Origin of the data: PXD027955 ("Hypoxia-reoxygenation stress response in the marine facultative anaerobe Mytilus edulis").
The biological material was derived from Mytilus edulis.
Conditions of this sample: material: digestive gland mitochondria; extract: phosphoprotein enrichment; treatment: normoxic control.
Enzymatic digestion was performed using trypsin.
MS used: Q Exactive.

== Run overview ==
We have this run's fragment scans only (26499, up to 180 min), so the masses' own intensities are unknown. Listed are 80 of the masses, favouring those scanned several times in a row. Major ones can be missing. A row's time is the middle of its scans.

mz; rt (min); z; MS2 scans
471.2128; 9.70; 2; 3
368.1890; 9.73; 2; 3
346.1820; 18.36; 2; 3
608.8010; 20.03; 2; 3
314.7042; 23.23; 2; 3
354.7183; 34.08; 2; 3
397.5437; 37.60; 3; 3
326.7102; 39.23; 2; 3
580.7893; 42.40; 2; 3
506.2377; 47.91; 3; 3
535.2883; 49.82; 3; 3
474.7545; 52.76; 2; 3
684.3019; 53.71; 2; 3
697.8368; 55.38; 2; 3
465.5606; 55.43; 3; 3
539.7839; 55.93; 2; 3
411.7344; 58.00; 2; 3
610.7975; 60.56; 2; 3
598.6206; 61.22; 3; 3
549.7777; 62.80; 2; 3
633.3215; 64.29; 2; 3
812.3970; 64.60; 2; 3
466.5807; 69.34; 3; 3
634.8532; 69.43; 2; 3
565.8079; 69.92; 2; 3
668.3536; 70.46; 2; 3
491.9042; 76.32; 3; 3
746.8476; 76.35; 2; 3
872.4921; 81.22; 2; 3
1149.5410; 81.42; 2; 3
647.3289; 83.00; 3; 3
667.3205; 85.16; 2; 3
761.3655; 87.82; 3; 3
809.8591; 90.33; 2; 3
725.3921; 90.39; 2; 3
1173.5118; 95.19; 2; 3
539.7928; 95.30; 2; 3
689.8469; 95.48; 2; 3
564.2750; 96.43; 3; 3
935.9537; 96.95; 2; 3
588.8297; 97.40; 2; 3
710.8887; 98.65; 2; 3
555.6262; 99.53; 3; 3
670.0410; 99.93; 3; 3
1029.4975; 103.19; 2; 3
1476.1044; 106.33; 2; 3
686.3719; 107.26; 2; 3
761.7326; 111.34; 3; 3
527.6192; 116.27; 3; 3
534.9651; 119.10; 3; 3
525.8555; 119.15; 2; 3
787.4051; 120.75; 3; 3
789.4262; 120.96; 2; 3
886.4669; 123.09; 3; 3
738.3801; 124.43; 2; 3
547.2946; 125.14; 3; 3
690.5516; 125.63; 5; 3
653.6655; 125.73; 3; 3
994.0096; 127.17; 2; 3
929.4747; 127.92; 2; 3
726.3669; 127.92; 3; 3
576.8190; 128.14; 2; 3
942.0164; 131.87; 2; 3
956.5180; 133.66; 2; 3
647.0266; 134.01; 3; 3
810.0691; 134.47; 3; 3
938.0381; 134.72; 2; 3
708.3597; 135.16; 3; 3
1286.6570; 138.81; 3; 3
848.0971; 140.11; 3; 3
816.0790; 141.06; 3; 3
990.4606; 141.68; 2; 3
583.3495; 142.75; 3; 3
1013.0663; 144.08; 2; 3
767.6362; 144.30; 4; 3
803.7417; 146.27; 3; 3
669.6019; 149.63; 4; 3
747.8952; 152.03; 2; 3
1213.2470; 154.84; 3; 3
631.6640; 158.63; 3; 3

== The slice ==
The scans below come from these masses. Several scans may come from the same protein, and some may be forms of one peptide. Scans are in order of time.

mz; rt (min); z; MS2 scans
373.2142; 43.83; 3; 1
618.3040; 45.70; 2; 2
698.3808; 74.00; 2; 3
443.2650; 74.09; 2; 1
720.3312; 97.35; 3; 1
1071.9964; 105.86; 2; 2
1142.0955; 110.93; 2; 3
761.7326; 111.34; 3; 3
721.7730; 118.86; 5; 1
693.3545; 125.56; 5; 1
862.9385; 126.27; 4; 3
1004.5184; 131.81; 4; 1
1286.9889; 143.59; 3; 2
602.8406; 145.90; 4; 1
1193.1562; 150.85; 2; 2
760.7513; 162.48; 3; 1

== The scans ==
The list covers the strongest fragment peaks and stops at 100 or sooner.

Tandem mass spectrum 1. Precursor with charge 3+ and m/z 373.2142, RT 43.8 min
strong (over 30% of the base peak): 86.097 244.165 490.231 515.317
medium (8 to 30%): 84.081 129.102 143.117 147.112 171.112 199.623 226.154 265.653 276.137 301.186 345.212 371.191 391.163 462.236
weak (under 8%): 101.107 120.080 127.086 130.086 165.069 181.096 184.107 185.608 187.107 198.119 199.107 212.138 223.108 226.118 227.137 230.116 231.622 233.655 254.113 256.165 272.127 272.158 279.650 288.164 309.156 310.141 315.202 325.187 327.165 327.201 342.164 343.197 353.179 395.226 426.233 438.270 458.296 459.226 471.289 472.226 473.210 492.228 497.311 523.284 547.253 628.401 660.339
Peak annotations: {"147.112": "y1 +K", "244.165": "y2 +P", "345.212": "y3 +T", "458.296": "y4 +I", "515.317": "y5 +G", "628.401": "y6 +L", "276.137": "b2 +M[Oxidation]K", "391.163": "b3 +D", "490.231": "b4 +V", "660.339": "b6 +LG", "129.102": "y1-H2O", "130.086": "y1-NH3", "226.154": "y2-H2O", "227.137": "y2-NH3", "327.201": "y3-H2O", "497.311": "y5-H2O", "212.138": "b2-CH4SO", "327.165": "b3-CH4SO", "426.233": "b4-CH4SO", "472.226": "b4-H2O", "473.210": "b4-NH3", "462.236": "a4", "143.117": "internal-LG-CO", "171.112": "internal-LG", "181.096": "internal-TP-H2O", "199.107": "internal-TP", "272.158": "internal-GIT", "343.197": "internal-KDV", "84.081": "Imm-K-NH3", "86.097": "Imm-L/I", "101.107": "Imm-K"}
ID: M[Oxidation]KDVLGITPK - 99%
Source protein: NAD-dependent epimerase/dehydratase domain-containing protein (MEDL_32712, A0A8S3SEA7)

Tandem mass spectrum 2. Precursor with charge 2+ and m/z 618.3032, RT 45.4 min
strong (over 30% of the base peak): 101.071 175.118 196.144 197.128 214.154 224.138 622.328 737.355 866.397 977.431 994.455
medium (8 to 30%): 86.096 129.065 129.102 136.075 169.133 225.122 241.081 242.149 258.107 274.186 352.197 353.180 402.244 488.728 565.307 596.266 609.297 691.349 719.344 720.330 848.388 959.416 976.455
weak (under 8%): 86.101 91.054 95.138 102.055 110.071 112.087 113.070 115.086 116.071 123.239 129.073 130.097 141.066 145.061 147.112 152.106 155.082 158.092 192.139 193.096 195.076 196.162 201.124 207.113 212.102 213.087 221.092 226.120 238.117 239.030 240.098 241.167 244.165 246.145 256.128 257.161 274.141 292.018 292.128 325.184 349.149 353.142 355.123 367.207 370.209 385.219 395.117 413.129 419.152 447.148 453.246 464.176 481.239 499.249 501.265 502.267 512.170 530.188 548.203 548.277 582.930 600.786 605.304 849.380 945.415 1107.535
Peak annotations: {"175.118": "y1 +R", "274.186": "y2 +V", "402.244": "y3 +Q", "565.307": "y4 +Y", "622.328": "y5 +G", "737.355": "y6 +D", "866.397": "y7 +E", "994.455": "y8 +Q", "1107.535": "y9 +L", "242.149": "b2 +QL", "370.209": "b3 +Q", "499.249": "b4 +E", "158.092": "y1-NH3", "257.161": "y2-NH3", "385.219": "y3-NH3", "548.277": "y4-NH3", "605.304": "y5-NH3", "719.344": "y6-H2O", "720.330": "y6-NH3", "848.388": "y7-H2O", "977.431": "y8-NH3", "488.728": "y8-H2O²⁺", "224.138": "b2-H2O", "225.122": "b2-NH3", "352.197": "b3-H2O", "353.180": "b3-NH3", "481.239": "b4-H2O", "596.266": "b5-H2O", "101.071": "a1", "214.154": "a2", "609.297": "p-H2O²⁺", "193.096": "internal-GY-CO", "221.092": "internal-GY", "240.098": "internal-QE-H2O", "258.107": "internal-QE", "292.128": "internal-YQ", "349.149": "internal-GYQ", "464.176": "internal-DGYQ", "86.096": "Imm-L/I", "102.055": "Imm-E", "112.087": "Imm-R-NH3", "136.075": "Imm-Y"}
ID: QLQEDGYQVR - 99%
Source protein: NAD-dependent epimerase/dehydratase domain-containing protein (MEDL_32712, A0A8S3SEA7)

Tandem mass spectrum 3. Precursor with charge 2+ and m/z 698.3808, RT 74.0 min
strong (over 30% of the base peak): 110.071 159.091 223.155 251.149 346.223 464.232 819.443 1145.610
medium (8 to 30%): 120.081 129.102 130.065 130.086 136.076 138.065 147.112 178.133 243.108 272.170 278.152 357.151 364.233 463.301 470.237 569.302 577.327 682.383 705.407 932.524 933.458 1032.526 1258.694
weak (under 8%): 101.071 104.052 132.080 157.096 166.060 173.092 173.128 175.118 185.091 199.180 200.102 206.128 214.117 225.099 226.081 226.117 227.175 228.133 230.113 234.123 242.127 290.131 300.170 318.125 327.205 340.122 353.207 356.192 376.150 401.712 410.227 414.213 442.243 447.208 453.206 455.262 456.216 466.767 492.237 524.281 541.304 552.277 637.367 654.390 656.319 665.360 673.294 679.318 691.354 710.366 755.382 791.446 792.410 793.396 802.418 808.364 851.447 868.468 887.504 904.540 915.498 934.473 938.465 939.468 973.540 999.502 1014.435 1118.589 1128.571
Peak annotations: {"147.112": "y1 +K", "278.152": "y2 +M", "464.232": "y3 +W", "691.354": "y5 +NI", "933.458": "y7 +NQ", "1032.526": "y8 +V", "1145.610": "y9 +I", "1258.694": "y10 +L", "251.149": "b2 +HL", "364.233": "b3 +I", "463.301": "b4 +V", "705.407": "b6 +NQ", "353.207": "b6²⁺", "819.443": "b7 +N", "410.227": "b7²⁺", "932.524": "b8 +I", "466.767": "b8²⁺", "129.102": "y1-H2O", "130.086": "y1-NH3", "447.208": "y3-NH3", "346.223": "b3-H2O", "802.418": "b7-NH3", "401.712": "b7-NH3²⁺", "915.498": "b8-NH3", "223.155": "a2", "791.446": "a7", "199.180": "internal-LI-CO", "214.117": "internal-VN", "227.175": "internal-LI", "228.133": "internal-NI", "243.108": "internal-NQ", "290.131": "internal-WM-CO", "300.170": "internal-IW", "318.125": "internal-WM", "356.192": "internal-QNI", "357.151": "internal-NQN", "414.213": "internal-NIW", "455.262": "internal-IVNQ", "456.216": "internal-VNQN", "470.237": "internal-NQNI", "101.071": "Imm-Q", "104.052": "Imm-M", "110.071": "Imm-H", "159.091": "Imm-W"}
ID: HLIVNQNIWMK - 99%
Source protein: NAD-dependent epimerase/dehydratase domain-containing protein (MEDL_32712, A0A8S3SEA7)

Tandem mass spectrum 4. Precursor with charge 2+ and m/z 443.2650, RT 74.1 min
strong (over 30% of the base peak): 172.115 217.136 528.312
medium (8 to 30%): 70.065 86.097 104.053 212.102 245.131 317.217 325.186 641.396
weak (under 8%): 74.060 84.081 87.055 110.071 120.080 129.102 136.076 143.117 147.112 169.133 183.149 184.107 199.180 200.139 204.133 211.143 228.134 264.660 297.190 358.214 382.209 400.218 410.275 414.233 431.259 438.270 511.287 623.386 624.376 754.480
Peak annotations: {"147.112": "y1 +K", "204.133": "y2 +G", "317.217": "y3 +I", "431.259": "y4 +N", "528.312": "y5 +P", "264.660": "y5²⁺", "641.396": "y6 +L", "754.480": "y7 +I", "245.131": "b2 +MI", "358.214": "b3 +L", "129.102": "y1-H2O", "414.233": "y4-NH3", "511.287": "y5-NH3", "217.136": "a2", "183.149": "internal-LP-CO", "184.107": "internal-PN-CO", "200.139": "internal-NI-CO", "211.143": "internal-LP", "212.102": "internal-PN", "228.134": "internal-NI", "325.186": "internal-LPN", "382.209": "internal-PNIG", "438.270": "internal-ILPN", "70.065": "Imm-P", "84.081": "Imm-K-NH3", "86.097": "Imm-L/I", "87.055": "Imm-N", "104.053": "Imm-M"}
ID: MILPNIGK - 99%
Source protein: NAD-dependent epimerase/dehydratase domain-containing protein (MEDL_32712, A0A8S3SEA7)

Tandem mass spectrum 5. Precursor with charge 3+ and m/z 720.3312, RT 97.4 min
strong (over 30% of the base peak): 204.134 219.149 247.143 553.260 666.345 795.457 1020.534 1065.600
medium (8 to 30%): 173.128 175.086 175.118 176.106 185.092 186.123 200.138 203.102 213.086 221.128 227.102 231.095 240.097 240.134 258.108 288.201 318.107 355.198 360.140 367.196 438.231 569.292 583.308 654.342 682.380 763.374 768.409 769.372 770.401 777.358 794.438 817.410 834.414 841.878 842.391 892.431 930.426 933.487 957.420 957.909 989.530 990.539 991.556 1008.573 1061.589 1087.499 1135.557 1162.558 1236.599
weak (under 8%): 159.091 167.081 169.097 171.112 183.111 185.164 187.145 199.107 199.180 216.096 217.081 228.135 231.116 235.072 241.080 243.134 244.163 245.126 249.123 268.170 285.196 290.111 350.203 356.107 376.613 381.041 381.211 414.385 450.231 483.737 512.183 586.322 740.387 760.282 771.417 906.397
Peak annotations: {"204.134": "y2 +GK", "367.196": "y3 +Y", "438.231": "y4 +A", "553.260": "y5 +D", "666.345": "y6 +L", "794.438": "y7 +K", "1020.534": "y9 +PE", "1135.557": "y10 +D", "1236.599": "y11 +T", "777.358": "y13²⁺ +DW[Oxidation]", "841.878": "y14²⁺ +E", "906.397": "y15²⁺ +E", "247.143": "b2 +VF", "186.123": "y2-H2O", "219.149": "a2", "355.198": "internal-PEK", "360.140": "internal-TEE", "583.308": "internal-PEKLD", "654.342": "internal-PEKLDA", "159.091": "Imm-W"}
ID: VFTEEDW[Oxidation]TDPEKLDAYGK - 75%
Source protein: NAD-dependent epimerase/dehydratase domain-containing protein (MEDL_32712, A0A8S3SEA7), if the peptide is right

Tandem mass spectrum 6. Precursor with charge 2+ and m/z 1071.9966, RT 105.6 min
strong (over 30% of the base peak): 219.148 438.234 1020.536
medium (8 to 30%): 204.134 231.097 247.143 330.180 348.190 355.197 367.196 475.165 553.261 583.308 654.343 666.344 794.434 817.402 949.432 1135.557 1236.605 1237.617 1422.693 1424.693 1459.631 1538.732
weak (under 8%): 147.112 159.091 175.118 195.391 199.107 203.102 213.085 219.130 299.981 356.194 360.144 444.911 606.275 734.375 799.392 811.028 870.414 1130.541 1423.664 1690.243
Peak annotations: {"147.112": "y1 +K", "204.134": "y2 +G", "367.196": "y3 +Y", "438.234": "y4 +A", "553.261": "y5 +D", "666.344": "y6 +L", "794.434": "y7 +K", "1020.536": "y9 +PE", "1135.557": "y10 +D", "1236.605": "y11 +T", "1422.693": "y12 +W", "247.143": "b2 +VF", "348.190": "b3 +T", "606.275": "b5 +EE", "330.180": "b3-H2O", "1459.631": "b12-H2O", "219.148": "a2", "203.102": "internal-TE-CO", "213.085": "internal-DP", "231.097": "internal-TE", "355.197": "internal-PEK", "475.165": "internal-TEED", "583.308": "internal-PEKLD", "654.343": "internal-PEKLDA", "159.091": "Imm-W", "1237.617": "y11 iso1"}
ID: VFTEEDWTDPEKLDAYGK - 99%
Source protein: NAD-dependent epimerase/dehydratase domain-containing protein (MEDL_32712, A0A8S3SEA7)

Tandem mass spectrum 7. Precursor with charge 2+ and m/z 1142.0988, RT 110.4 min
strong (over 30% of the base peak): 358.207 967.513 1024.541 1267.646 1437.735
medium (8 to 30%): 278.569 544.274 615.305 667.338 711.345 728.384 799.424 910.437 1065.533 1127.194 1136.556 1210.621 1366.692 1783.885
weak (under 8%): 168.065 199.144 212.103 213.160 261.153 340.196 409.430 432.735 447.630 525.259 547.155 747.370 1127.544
Peak annotations: {"261.153": "y2 +NK", "358.207": "y3 +P", "544.274": "y5 +AD", "615.305": "y6 +A", "728.384": "y7 +L", "799.424": "y8 +A", "967.513": "y10 +PA", "1024.541": "y11 +G", "1210.621": "y12 +W", "1267.646": "y13 +G", "1366.692": "y14 +V", "1437.735": "y15 +A", "1783.885": "y18 +SC[Carbamidomethyl]V", "199.144": "b2 +VV", "747.370": "b7", "340.196": "y3-H2O", "212.103": "internal-PN", "213.160": "internal-VI"}
ID: VVITSSC[Carbamidomethyl]VAVGWGPAALAADPNK - 99%
Source protein: NAD-dependent epimerase/dehydratase domain-containing protein (MEDL_32712, A0A8S3SEA7)

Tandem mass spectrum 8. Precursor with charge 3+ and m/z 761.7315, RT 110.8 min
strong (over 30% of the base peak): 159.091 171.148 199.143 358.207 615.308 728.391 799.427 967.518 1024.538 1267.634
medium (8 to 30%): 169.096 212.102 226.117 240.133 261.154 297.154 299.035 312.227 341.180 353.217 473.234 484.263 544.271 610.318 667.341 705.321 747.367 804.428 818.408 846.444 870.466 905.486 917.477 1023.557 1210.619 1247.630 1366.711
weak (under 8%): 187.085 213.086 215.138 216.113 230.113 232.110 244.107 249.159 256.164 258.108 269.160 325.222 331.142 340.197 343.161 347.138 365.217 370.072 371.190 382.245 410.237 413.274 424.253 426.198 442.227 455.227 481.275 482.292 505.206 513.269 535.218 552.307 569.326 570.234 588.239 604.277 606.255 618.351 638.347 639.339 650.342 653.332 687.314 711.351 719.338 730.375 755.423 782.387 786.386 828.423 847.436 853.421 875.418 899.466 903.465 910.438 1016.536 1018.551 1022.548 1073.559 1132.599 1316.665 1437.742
The same neutral mass as scan 7, at another charge and at about the same time. Recurring here: scan 7's y7, y8, y10, y11, y12, y13, y14 and y15.
Peak annotations: {"261.154": "y2 +NK", "358.207": "y3 +P", "473.234": "y4 +D", "544.271": "y5 +A", "615.308": "y6 +A", "728.391": "y7 +L", "799.427": "y8 +A", "870.466": "y9 +A", "967.518": "y10 +P", "484.263": "y10²⁺", "1024.538": "y11 +G", "1210.619": "y12 +W", "1267.634": "y13 +G", "1366.711": "y14 +V", "1437.742": "y15 +A", "199.143": "b2 +VV", "312.227": "b3 +I", "413.274": "b4 +T", "747.367": "b7 +SSC[Carbamidomethyl]", "846.444": "b8 +V", "917.477": "b9 +A", "1016.536": "b10 +V", "1073.559": "b11 +G", "1316.665": "b13 +WG", "340.197": "y3-H2O", "341.180": "y3-NH3", "455.227": "y4-H2O", "482.292": "b5-H2O", "569.326": "b6-H2O", "828.423": "b8-H2O", "899.466": "b9-H2O", "171.148": "a2", "169.096": "internal-PA", "212.102": "internal-PN", "213.086": "internal-DP", "215.138": "internal-IT", "216.113": "internal-GW-CO", "226.117": "internal-GPA", "240.133": "internal-PAA", "244.107": "internal-GW", "256.164": "internal-AAL", "258.108": "internal-AAD", "297.154": "internal-GPAA", "331.142": "internal-C[Carbamidomethyl]VA", "347.138": "internal-SC[Carbamidomethyl]V", "353.217": "internal-PAAL", "371.190": "internal-LAAD", "424.253": "internal-PAALA", "159.091": "Imm-W"}
ID: VVITSSC[Carbamidomethyl]VAVGWGPAALAADPNK - 99%
Source protein: NAD-dependent epimerase/dehydratase domain-containing protein (MEDL_32712, A0A8S3SEA7)

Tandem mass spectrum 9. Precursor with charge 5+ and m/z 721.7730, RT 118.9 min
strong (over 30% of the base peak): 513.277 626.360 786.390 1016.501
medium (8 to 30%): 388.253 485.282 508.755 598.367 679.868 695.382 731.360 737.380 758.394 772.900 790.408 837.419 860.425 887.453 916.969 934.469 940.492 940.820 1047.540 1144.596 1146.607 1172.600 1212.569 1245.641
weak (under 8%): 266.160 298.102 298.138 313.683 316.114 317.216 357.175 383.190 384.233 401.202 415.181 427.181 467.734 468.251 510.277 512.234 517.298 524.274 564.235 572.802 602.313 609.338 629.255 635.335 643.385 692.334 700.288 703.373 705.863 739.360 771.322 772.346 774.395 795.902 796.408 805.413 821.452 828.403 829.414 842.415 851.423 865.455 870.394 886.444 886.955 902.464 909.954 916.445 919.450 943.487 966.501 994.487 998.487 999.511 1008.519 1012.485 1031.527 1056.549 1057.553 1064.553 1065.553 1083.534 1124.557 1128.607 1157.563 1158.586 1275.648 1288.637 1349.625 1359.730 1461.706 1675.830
Peak annotations: {"317.216": "y3 +AVK", "388.253": "y4 +A", "517.298": "y5 +E", "703.373": "y6 +W", "790.408": "y7 +S", "919.450": "y8 +E", "1016.501": "y9 +P", "508.755": "y9²⁺", "1144.596": "y10 +K", "572.802": "y10²⁺", "1245.641": "y11 +T", "679.868": "y12²⁺ +L", "737.380": "y13²⁺ +D", "772.900": "y14²⁺ +A", "837.419": "y15²⁺ +E", "886.955": "y16²⁺ +V", "1064.553": "y19²⁺ +LEI", "1128.607": "y20²⁺ +K", "940.492": "y25³⁺", "1031.527": "y27³⁺ +LC[Carbamidomethyl]", "384.233": "b3 +RLN", "513.277": "b4 +E", "626.360": "b5 +L", "313.683": "b5²⁺", "786.390": "b6 +C[Carbamidomethyl]", "1012.485": "b8 +PE", "1212.569": "b10 +AE", "1349.625": "b11 +H", "739.360": "b12²⁺ +K", "795.902": "b13²⁺ +L", "860.425": "b14²⁺ +E", "916.969": "b15²⁺ +I", "966.501": "b16²⁺ +V", "998.487": "y9-H2O", "999.511": "y18-NH3²⁺", "609.338": "b5-NH3", "851.423": "b14-H2O²⁺", "485.282": "a4", "598.367": "a5", "758.394": "a6", "266.160": "internal-HK", "298.102": "internal-EAD-H2O", "298.138": "internal-PEA", "316.114": "internal-EAD", "357.175": "internal-LNE", "401.202": "internal-ADLT", "415.181": "internal-VEAD", "427.181": "internal-PEAE", "564.235": "internal-PEAEH", "629.255": "internal-PESWE", "692.334": "internal-PEAEHK", "700.288": "internal-PESWEA", "796.408": "b13²⁺ iso1", "887.453": "y16²⁺ iso1", "940.820": "y25³⁺ iso1"}
ID: RLNELC[Carbamidomethyl]PEAEHKLEIVEADLTKPESWEAAVK - 99%
Source protein: NAD-dependent epimerase/dehydratase domain-containing protein (MEDL_32712, A0A8S3SEA7)

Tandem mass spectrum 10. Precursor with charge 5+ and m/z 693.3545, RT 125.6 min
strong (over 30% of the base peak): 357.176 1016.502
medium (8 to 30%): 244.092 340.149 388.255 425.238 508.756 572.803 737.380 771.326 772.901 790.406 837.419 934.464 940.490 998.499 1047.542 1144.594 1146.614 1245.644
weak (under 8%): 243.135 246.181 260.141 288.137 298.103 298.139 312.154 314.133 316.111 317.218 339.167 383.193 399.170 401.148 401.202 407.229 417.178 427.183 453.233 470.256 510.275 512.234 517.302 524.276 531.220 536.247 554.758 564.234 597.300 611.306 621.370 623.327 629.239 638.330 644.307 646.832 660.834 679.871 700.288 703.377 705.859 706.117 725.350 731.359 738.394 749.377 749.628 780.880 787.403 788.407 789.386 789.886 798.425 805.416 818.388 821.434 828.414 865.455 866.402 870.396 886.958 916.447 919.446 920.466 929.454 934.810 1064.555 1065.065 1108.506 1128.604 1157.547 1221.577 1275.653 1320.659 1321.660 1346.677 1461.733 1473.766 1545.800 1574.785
Compared with scan 9, this peptide measures about 142.09 Da lighter. Recurring here: scan 9's y12²⁺, y13²⁺, y14²⁺, y15²⁺, y16²⁺, y19²⁺, y20²⁺ and y25³⁺. Moved by the same mass, divided by the ion's charge: that scan's b6 to 644.307 (b5 here), b8 to 870.396 (b7 here), b14²⁺ to 789.386 (b13²⁺ here).
Peak annotations: {"246.181": "y2 +VK", "317.218": "y3 +A", "388.255": "y4 +A", "517.302": "y5 +E", "703.377": "y6 +W", "790.406": "y7 +S", "919.446": "y8 +E", "1016.502": "y9 +P", "508.756": "y9²⁺", "1144.594": "y10 +K", "572.803": "y10²⁺", "1245.644": "y11 +T", "623.327": "y11²⁺", "679.871": "y12²⁺ +L", "1473.766": "y13 +D", "737.380": "y13²⁺", "772.901": "y14²⁺ +A", "837.419": "y15²⁺ +E", "886.958": "y16²⁺ +V", "1064.555": "y19²⁺ +LEI", "1128.604": "y20²⁺ +K", "798.425": "y21³⁺ +H", "940.490": "y25³⁺", "998.499": "y26³⁺ +C[Propionamide]", "357.176": "b3 +LNE", "470.256": "b4 +L", "644.307": "b5 +C[Propionamide]", "870.396": "b7 +PE", "789.386": "b13²⁺", "597.300": "b15³⁺ +IV", "828.414": "y15-H2O²⁺", "339.167": "b3-H2O", "340.149": "b3-NH3", "453.233": "b4-NH3", "780.880": "b13-NH3²⁺", "243.135": "internal-EL", "244.092": "internal-NE", "260.141": "internal-LC[Propionamide]-CO", "288.137": "internal-LC[Propionamide]", "298.103": "internal-EAD-H2O", "298.139": "internal-PEA", "314.133": "internal-PES", "316.111": "internal-EAD", "399.170": "internal-ELC[Propionamide]-H2O", "401.148": "internal-C[Propionamide]PE", "401.202": "internal-ADLT", "417.178": "internal-ELC[Propionamide]", "427.183": "internal-PEAE", "531.220": "internal-NELC[Propionamide]", "700.288": "internal-PESWEA", "789.886": "b13²⁺ iso1", "1065.065": "y19²⁺ iso1"}
ID: LNELC[Propionamide]PEAEHKLEIVEADLTKPESWEAAVK - 75%
Source protein: NAD-dependent epimerase/dehydratase domain-containing protein (MEDL_32712, A0A8S3SEA7), if the peptide is right

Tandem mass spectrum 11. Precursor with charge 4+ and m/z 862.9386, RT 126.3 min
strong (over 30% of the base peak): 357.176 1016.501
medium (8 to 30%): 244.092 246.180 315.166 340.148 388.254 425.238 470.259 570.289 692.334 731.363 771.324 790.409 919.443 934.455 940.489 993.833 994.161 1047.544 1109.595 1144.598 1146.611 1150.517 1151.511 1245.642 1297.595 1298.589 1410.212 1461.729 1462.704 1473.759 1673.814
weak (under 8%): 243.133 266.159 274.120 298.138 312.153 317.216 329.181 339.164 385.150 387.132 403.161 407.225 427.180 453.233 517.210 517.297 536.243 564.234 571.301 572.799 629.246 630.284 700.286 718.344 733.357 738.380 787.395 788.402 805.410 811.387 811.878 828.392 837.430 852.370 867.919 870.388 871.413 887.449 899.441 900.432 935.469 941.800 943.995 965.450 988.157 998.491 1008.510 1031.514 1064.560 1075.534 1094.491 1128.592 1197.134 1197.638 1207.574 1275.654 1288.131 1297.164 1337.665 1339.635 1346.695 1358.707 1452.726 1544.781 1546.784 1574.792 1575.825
Relative to scan 9, the neutral mass is about 156.10 Da lighter. The peaks in common include that scan's y10, y10²⁺, y11, y15²⁺, y19²⁺, y20²⁺, y25³⁺ and y27³⁺. Shifted by that mass: scan 9's b4 to 357.176 (b3 here), b5 to 470.259 (b4 here), b6 to 630.284 (b5 here).
Peak annotations: {"246.180": "y2 +VK", "317.216": "y3 +A", "388.254": "y4 +A", "517.297": "y5 +E", "790.409": "y7 +SW", "919.443": "y8 +E", "1016.501": "y9 +P", "1144.598": "y10 +K", "572.799": "y10²⁺", "1245.642": "y11 +T", "1358.707": "y12 +L", "1473.759": "y13 +D", "1544.781": "y14 +A", "1673.814": "y15 +E", "837.430": "y15²⁺", "1064.560": "y19²⁺", "1128.592": "y20²⁺ +K", "1197.134": "y21²⁺ +H", "1297.164": "y23²⁺ +AE", "1410.212": "y25²⁺ +PE", "940.489": "y25³⁺", "993.833": "y26³⁺ +C[Carbamidomethyl]", "1546.784": "y27²⁺ +L", "1031.514": "y27³⁺", "357.176": "b3 +LNE", "470.259": "b4 +L", "630.284": "b5 +C[Carbamidomethyl]", "998.491": "y9-H2O", "339.164": "b3-H2O", "340.148": "b3-NH3", "453.233": "b4-NH3", "329.181": "a3", "243.133": "internal-EL", "244.092": "internal-NE", "266.159": "internal-HK", "274.120": "internal-LC[Carbamidomethyl]", "298.138": "internal-PEA", "385.150": "internal-ELC[Carbamidomethyl]-H2O", "387.132": "internal-C[Carbamidomethyl]PE", "403.161": "internal-ELC[Carbamidomethyl]", "427.180": "internal-PEAE", "692.334": "internal-PEAEHK", "994.161": "y26³⁺ iso1", "1197.638": "y21²⁺ iso1"}
ID: LNELC[Carbamidomethyl]PEAEHKLEIVEADLTKPESWEAAVK - 98%
Source protein: NAD-dependent epimerase/dehydratase domain-containing protein (MEDL_32712, A0A8S3SEA7)

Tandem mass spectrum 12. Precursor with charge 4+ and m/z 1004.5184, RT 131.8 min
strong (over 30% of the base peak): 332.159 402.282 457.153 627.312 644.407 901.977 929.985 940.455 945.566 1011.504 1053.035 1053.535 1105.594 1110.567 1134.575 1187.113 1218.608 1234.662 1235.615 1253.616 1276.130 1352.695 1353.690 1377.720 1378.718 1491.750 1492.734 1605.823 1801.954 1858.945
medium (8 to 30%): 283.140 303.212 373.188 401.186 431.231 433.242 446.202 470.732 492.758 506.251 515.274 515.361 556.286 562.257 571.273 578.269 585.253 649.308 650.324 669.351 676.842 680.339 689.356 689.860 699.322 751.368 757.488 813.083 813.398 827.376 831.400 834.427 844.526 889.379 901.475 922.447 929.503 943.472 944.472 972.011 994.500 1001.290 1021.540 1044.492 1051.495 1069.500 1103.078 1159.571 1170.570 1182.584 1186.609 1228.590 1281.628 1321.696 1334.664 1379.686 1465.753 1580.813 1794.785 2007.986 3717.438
Peak annotations: {"303.212": "y2 +KR", "402.282": "y3 +V", "515.361": "y4 +I", "644.407": "y5 +E", "757.488": "y6 +L", "844.526": "y7 +S", "945.566": "y8 +T", "1105.594": "y9 +C[Carbamidomethyl]", "1377.720": "y12 +GSQ", "689.356": "y12²⁺", "1492.734": "y13 +N[Deamidated]", "1605.823": "y14 +I", "1801.954": "y16 +PV", "901.475": "y16²⁺", "1858.945": "y17 +G", "929.985": "y17²⁺", "1053.035": "y19²⁺ +VM[Oxidation]", "1134.575": "y20²⁺ +Y", "1218.608": "y22²⁺ +PA", "827.376": "b7", "940.455": "b8 +I", "470.732": "b8²⁺", "1069.500": "b9 +E", "1182.584": "b10 +L", "1253.616": "b11 +A", "627.312": "b11²⁺", "1352.695": "b12 +V", "676.842": "b12²⁺", "1465.753": "b13 +I", "994.500": "y18-H2O²⁺", "1186.609": "y22-CH4SO²⁺", "922.447": "b8-H2O", "1051.495": "b9-H2O", "1235.615": "b11-H2O", "1334.664": "b12-H2O", "283.140": "internal-NPA", "332.159": "internal-PAY", "401.186": "internal-VM[Oxidation]GP", "446.202": "internal-NPAY", "457.153": "internal-PDED", "689.860": "y12²⁺ iso1", "901.977": "y16²⁺ iso1", "1053.535": "y19²⁺ iso1", "1187.113": "y22-CH4SO²⁺ iso1", "1353.690": "b12 iso1", "1378.718": "y12 iso1"}
ID: ELPDEDKIELAVINPAYVM[Oxidation]GPVIN[Deamidated]GSQC[Carbamidomethyl]TSLEIVKR - 99%
Source protein: NAD-dependent epimerase/dehydratase domain-containing protein (MEDL_32712, A0A8S3SEA7)

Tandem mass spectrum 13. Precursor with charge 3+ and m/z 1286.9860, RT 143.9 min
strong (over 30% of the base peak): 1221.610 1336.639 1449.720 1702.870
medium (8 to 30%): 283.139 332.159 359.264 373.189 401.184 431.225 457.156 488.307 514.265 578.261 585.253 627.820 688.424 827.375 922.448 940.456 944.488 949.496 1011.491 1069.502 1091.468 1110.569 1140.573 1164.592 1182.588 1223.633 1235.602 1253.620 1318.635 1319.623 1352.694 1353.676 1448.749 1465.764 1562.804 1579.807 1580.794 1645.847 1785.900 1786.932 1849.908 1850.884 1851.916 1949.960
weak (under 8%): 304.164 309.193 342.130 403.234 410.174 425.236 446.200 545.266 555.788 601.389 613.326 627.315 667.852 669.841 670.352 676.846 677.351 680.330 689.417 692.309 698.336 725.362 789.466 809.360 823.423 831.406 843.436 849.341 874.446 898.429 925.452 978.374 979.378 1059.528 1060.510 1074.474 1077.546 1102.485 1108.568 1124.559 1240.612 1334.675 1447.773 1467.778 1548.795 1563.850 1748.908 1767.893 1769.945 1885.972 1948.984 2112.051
Relative to scan 12, this peptide measures about 156.11 Da lighter. Shared peaks include that scan's b8, b9, b10, b11, b11²⁺, b12, b12²⁺ and b13. Shifted by that mass: that scan's y5 to 488.307 (y4 here), y6 to 601.389 (y5 here), y7 to 688.424 (y6 here), y8 to 789.466 (y7 here), y9 to 949.496 (y8 here).
Peak annotations: {"359.264": "y3 +IVK", "488.307": "y4 +E", "601.389": "y5 +L", "688.424": "y6 +S", "789.466": "y7 +T", "949.496": "y8 +C[Carbamidomethyl]", "1077.546": "y9 +Q", "1164.592": "y10 +S", "1221.610": "y11 +G", "1336.639": "y12 +N[Deamidated]", "1449.720": "y13 +I", "725.362": "y13²⁺", "1548.795": "y14 +V", "1645.847": "y15 +P", "823.423": "y15²⁺", "1702.870": "y16 +G", "1849.908": "y17 +M[Oxidation]", "925.452": "y17²⁺", "1948.984": "y18 +V", "2112.051": "y19 +Y", "1140.573": "y21²⁺ +PA", "827.375": "b7", "940.456": "b8 +I", "1069.502": "b9 +E", "1182.588": "b10 +L", "1253.620": "b11 +A", "627.315": "b11²⁺", "1352.694": "b12 +V", "676.846": "b12²⁺", "1465.764": "b13 +I", "1579.807": "b14 +N", "874.446": "b16²⁺ +PA", "1318.635": "y12-H2O", "1319.623": "y12-NH3", "843.436": "y16-NH3²⁺", "1785.900": "y17-CH4SO", "1108.568": "y21-CH4SO²⁺", "809.360": "b7-H2O", "922.448": "b8-H2O", "1235.602": "b11-H2O", "1334.675": "b12-H2O", "667.852": "b12-H2O²⁺", "1447.773": "b13-H2O", "1448.749": "b13-NH3", "1562.804": "b14-NH3", "283.139": "internal-NPA", "332.159": "internal-PAY", "342.130": "internal-PDE", "401.184": "internal-VM[Oxidation]GP", "410.174": "internal-YVM[Oxidation]", "425.236": "internal-PVIN[Deamidated]", "431.225": "internal-PAYV", "446.200": "internal-NPAY", "457.156": "internal-PDED", "578.261": "internal-PAYVM[Oxidation]", "585.253": "internal-PDEDK", "698.336": "internal-PDEDKI", "627.820": "b11²⁺ iso1", "677.351": "b12²⁺ iso1"}
ID: ELPDEDKIELAVINPAYVM[Oxidation]GPVIN[Deamidated]GSQC[Carbamidomethyl]TSLEIVK - 99%
Source protein: NAD-dependent epimerase/dehydratase domain-containing protein (MEDL_32712, A0A8S3SEA7)

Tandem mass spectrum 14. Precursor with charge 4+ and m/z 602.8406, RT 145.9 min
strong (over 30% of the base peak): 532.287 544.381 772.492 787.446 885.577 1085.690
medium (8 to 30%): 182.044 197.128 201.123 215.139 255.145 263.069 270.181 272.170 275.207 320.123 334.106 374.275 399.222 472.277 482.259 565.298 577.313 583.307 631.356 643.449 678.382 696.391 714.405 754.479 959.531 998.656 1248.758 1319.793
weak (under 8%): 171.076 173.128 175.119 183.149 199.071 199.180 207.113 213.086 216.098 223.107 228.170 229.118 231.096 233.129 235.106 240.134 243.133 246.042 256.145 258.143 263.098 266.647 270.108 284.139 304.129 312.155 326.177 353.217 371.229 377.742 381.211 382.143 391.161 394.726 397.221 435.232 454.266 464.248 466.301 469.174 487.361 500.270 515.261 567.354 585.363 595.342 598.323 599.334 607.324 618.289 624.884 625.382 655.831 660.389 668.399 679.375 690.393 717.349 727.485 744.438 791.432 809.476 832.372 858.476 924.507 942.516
Peak annotations: {"275.207": "y2 +KK", "374.275": "y3 +V", "487.361": "y4 +L", "544.381": "y5 +G", "643.449": "y6 +V", "772.492": "y7 +E", "885.577": "y8 +I", "998.656": "y9 +L", "1085.690": "y10 +S", "1248.758": "y11 +Y", "624.884": "y11²⁺", "1319.793": "y12 +A", "791.432": "y14²⁺ +DM[Oxidation]", "243.133": "b2 +EI", "371.229": "b3 +K", "500.270": "b4 +E", "714.405": "b6 +TL", "942.516": "b8 +ID", "754.479": "y7-H2O", "377.742": "y7-H2O²⁺", "353.217": "b3-H2O", "482.259": "b4-H2O", "583.307": "b5-H2O", "696.391": "b6-H2O", "809.476": "b7-H2O", "924.507": "b8-H2O", "215.139": "a2", "472.277": "a4", "173.128": "internal-SL-CO", "201.123": "internal-SL", "207.113": "internal-AY-CO", "213.086": "internal-ET-H2O", "228.170": "internal-VK", "229.118": "internal-ID", "231.096": "internal-ET", "235.106": "internal-AY", "240.134": "internal-KE-H2O", "258.143": "internal-KE", "263.069": "internal-DM[Oxidation]", "270.181": "internal-VGL", "334.106": "internal-DM[Oxidation]A", "382.143": "internal-M[Oxidation]AY", "399.222": "internal-IEVG", "469.174": "internal-M[Oxidation]AYS", "625.382": "y11²⁺ iso1"}
ID: EIKETLIDM[Oxidation]AYSLIEVGLVKK - 99%
Source protein: NAD-dependent epimerase/dehydratase domain-containing protein (MEDL_32712, A0A8S3SEA7)

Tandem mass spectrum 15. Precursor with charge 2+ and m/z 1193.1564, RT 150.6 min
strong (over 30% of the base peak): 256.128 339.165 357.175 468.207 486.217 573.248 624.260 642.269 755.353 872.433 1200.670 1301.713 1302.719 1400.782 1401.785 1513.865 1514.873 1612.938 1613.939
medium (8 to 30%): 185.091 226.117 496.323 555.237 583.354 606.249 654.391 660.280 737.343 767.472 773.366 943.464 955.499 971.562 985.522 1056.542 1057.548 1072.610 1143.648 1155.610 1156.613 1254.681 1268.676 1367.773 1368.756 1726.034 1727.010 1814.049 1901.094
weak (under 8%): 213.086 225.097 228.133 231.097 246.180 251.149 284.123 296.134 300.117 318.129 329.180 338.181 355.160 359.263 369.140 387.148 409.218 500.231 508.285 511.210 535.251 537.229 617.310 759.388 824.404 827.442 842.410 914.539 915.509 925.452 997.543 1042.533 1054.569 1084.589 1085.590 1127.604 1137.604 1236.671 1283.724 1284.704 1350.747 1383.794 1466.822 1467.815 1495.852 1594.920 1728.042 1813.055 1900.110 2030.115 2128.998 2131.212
Peak annotations: {"246.180": "y2 +VK", "359.263": "y3 +I", "496.323": "y4 +H", "583.354": "y5 +S", "654.391": "y6 +A", "767.472": "y7 +I", "914.539": "y8 +F", "971.562": "y9 +G", "1072.610": "y10 +T", "1143.648": "y11 +A", "1200.670": "y12 +G", "1301.713": "y13 +T", "1400.782": "y14 +V", "1513.865": "y15 +L", "1612.938": "y16 +V", "1726.034": "y17 +L", "1813.055": "y18 +S", "185.091": "b2 +[Acetyl]-AA", "256.128": "b3 +A", "357.175": "b4 +T", "486.217": "b5 +E", "573.248": "b6 +S", "660.280": "b7 +S", "773.366": "b8 +L", "872.433": "b9 +V", "985.522": "b10 +L", "1084.589": "b11 +V", "1495.852": "y15-H2O", "1594.920": "y16-H2O", "339.165": "b4-H2O", "468.207": "b5-H2O", "555.237": "b6-H2O", "642.269": "b7-H2O", "755.353": "b8-H2O", "228.133": "a3", "329.180": "a4", "213.086": "internal-TE-H2O", "225.097": "internal-SH", "231.097": "internal-TE", "251.149": "internal-HI", "296.134": "internal-ASH", "300.117": "internal-TES-H2O", "318.129": "internal-TES", "338.181": "internal-SHI", "409.218": "internal-IASH", "1085.590": "b11 iso1", "1302.719": "y13 iso1", "1401.785": "y14 iso1", "1514.873": "y15 iso1", "1613.939": "y16 iso1", "1814.049": "y18 iso1"}
ID: [Acetyl]-AAATESSLVLVTGATGFIASHIVK - 99%
Source protein: NAD-dependent epimerase/dehydratase domain-containing protein (MEDL_32712, A0A8S3SEA7)

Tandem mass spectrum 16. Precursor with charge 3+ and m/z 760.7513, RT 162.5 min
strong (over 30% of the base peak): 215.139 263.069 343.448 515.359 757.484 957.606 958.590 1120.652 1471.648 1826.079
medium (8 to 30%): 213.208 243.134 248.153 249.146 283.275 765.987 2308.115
Compared with scan 14, the neutral mass is about 128.10 Da lighter. Recurring here: scan 14's b2. Moved by the same mass: that scan's y6 to 515.359 (y5 here), y8 to 757.484 (y7 here), y10 to 957.606 (y9 here), y11 to 1120.652 (y10 here).
Peak annotations: {"515.359": "y5", "757.484": "y7 +IE", "957.606": "y9 +SL", "1120.652": "y10 +Y", "243.134": "b2 +EI", "215.139": "a2", "263.069": "internal-DM[Oxidation]"}
ID: EIKETLIDM[Oxidation]AYSLIEVGLVK - 90%
Source protein: NAD-dependent epimerase/dehydratase domain-containing protein (MEDL_32712, A0A8S3SEA7)

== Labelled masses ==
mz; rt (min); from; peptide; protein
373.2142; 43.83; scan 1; M[Oxidation]KDVLGITPK; NAD-dependent epimerase/dehydratase domain-containing protein (A0A8S3SEA7)
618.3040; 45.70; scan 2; QLQEDGYQVR; NAD-dependent epimerase/dehydratase domain-containing protein (A0A8S3SEA7)
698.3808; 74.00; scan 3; HLIVNQNIWMK; NAD-dependent epimerase/dehydratase domain-containing protein (A0A8S3SEA7)
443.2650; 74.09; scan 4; MILPNIGK; NAD-dependent epimerase/dehydratase domain-containing protein (A0A8S3SEA7)
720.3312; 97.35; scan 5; VFTEEDW[Oxidation]TDPEKLDAYGK (uncertain); NAD-dependent epimerase/dehydratase domain-containing protein (A0A8S3SEA7), if the peptide is right
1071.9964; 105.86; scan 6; VFTEEDWTDPEKLDAYGK; NAD-dependent epimerase/dehydratase domain-containing protein (A0A8S3SEA7)
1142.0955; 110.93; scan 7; VVITSSC[Carbamidomethyl]VAVGWGPAALAADPNK; NAD-dependent epimerase/dehydratase domain-containing protein (A0A8S3SEA7)
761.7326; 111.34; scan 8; VVITSSC[Carbamidomethyl]VAVGWGPAALAADPNK; NAD-dependent epimerase/dehydratase domain-containing protein (A0A8S3SEA7)
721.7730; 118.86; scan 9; RLNELC[Carbamidomethyl]PEAEHKLEIVEADLTKPESWEAAVK; NAD-dependent epimerase/dehydratase domain-containing protein (A0A8S3SEA7)
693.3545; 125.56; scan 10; LNELC[Propionamide]PEAEHKLEIVEADLTKPESWEAAVK (uncertain); NAD-dependent epimerase/dehydratase domain-containing protein (A0A8S3SEA7), if the peptide is right
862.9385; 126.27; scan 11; LNELC[Carbamidomethyl]PEAEHKLEIVEADLTKPESWEAAVK; NAD-dependent epimerase/dehydratase domain-containing protein (A0A8S3SEA7)
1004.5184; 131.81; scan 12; ELPDEDKIELAVINPAYVM[Oxidation]GPVIN[Deamidated]GSQC[Carbamidomethyl]TSLEIVKR; NAD-dependent epimerase/dehydratase domain-containing protein (A0A8S3SEA7)
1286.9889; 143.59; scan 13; ELPDEDKIELAVINPAYVM[Oxidation]GPVIN[Deamidated]GSQC[Carbamidomethyl]TSLEIVK; NAD-dependent epimerase/dehydratase domain-containing protein (A0A8S3SEA7)
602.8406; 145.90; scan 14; EIKETLIDM[Oxidation]AYSLIEVGLVKK; NAD-dependent epimerase/dehydratase domain-containing protein (A0A8S3SEA7)
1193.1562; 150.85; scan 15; [Acetyl]-AAATESSLVLVTGATGFIASHIVK; NAD-dependent epimerase/dehydratase domain-containing protein (A0A8S3SEA7)
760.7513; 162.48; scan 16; EIKETLIDM[Oxidation]AYSLIEVGLVK; NAD-dependent epimerase/dehydratase domain-containing protein (A0A8S3SEA7)

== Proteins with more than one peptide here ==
- Scans 1, 2, 3, 4, 6, 7, 8, 9, 11, 12, 13, 14, 15 and 16: 13 peptides of NAD-dependent epimerase/dehydratase domain-containing protein (MEDL_32712, A0A8S3SEA7). These scans cover residues 2-35, 49-79, 126-166, 181-216, 256-266, 305-312 and 321-351 of its 450 residues. Scans 5 and 10 may belong here too.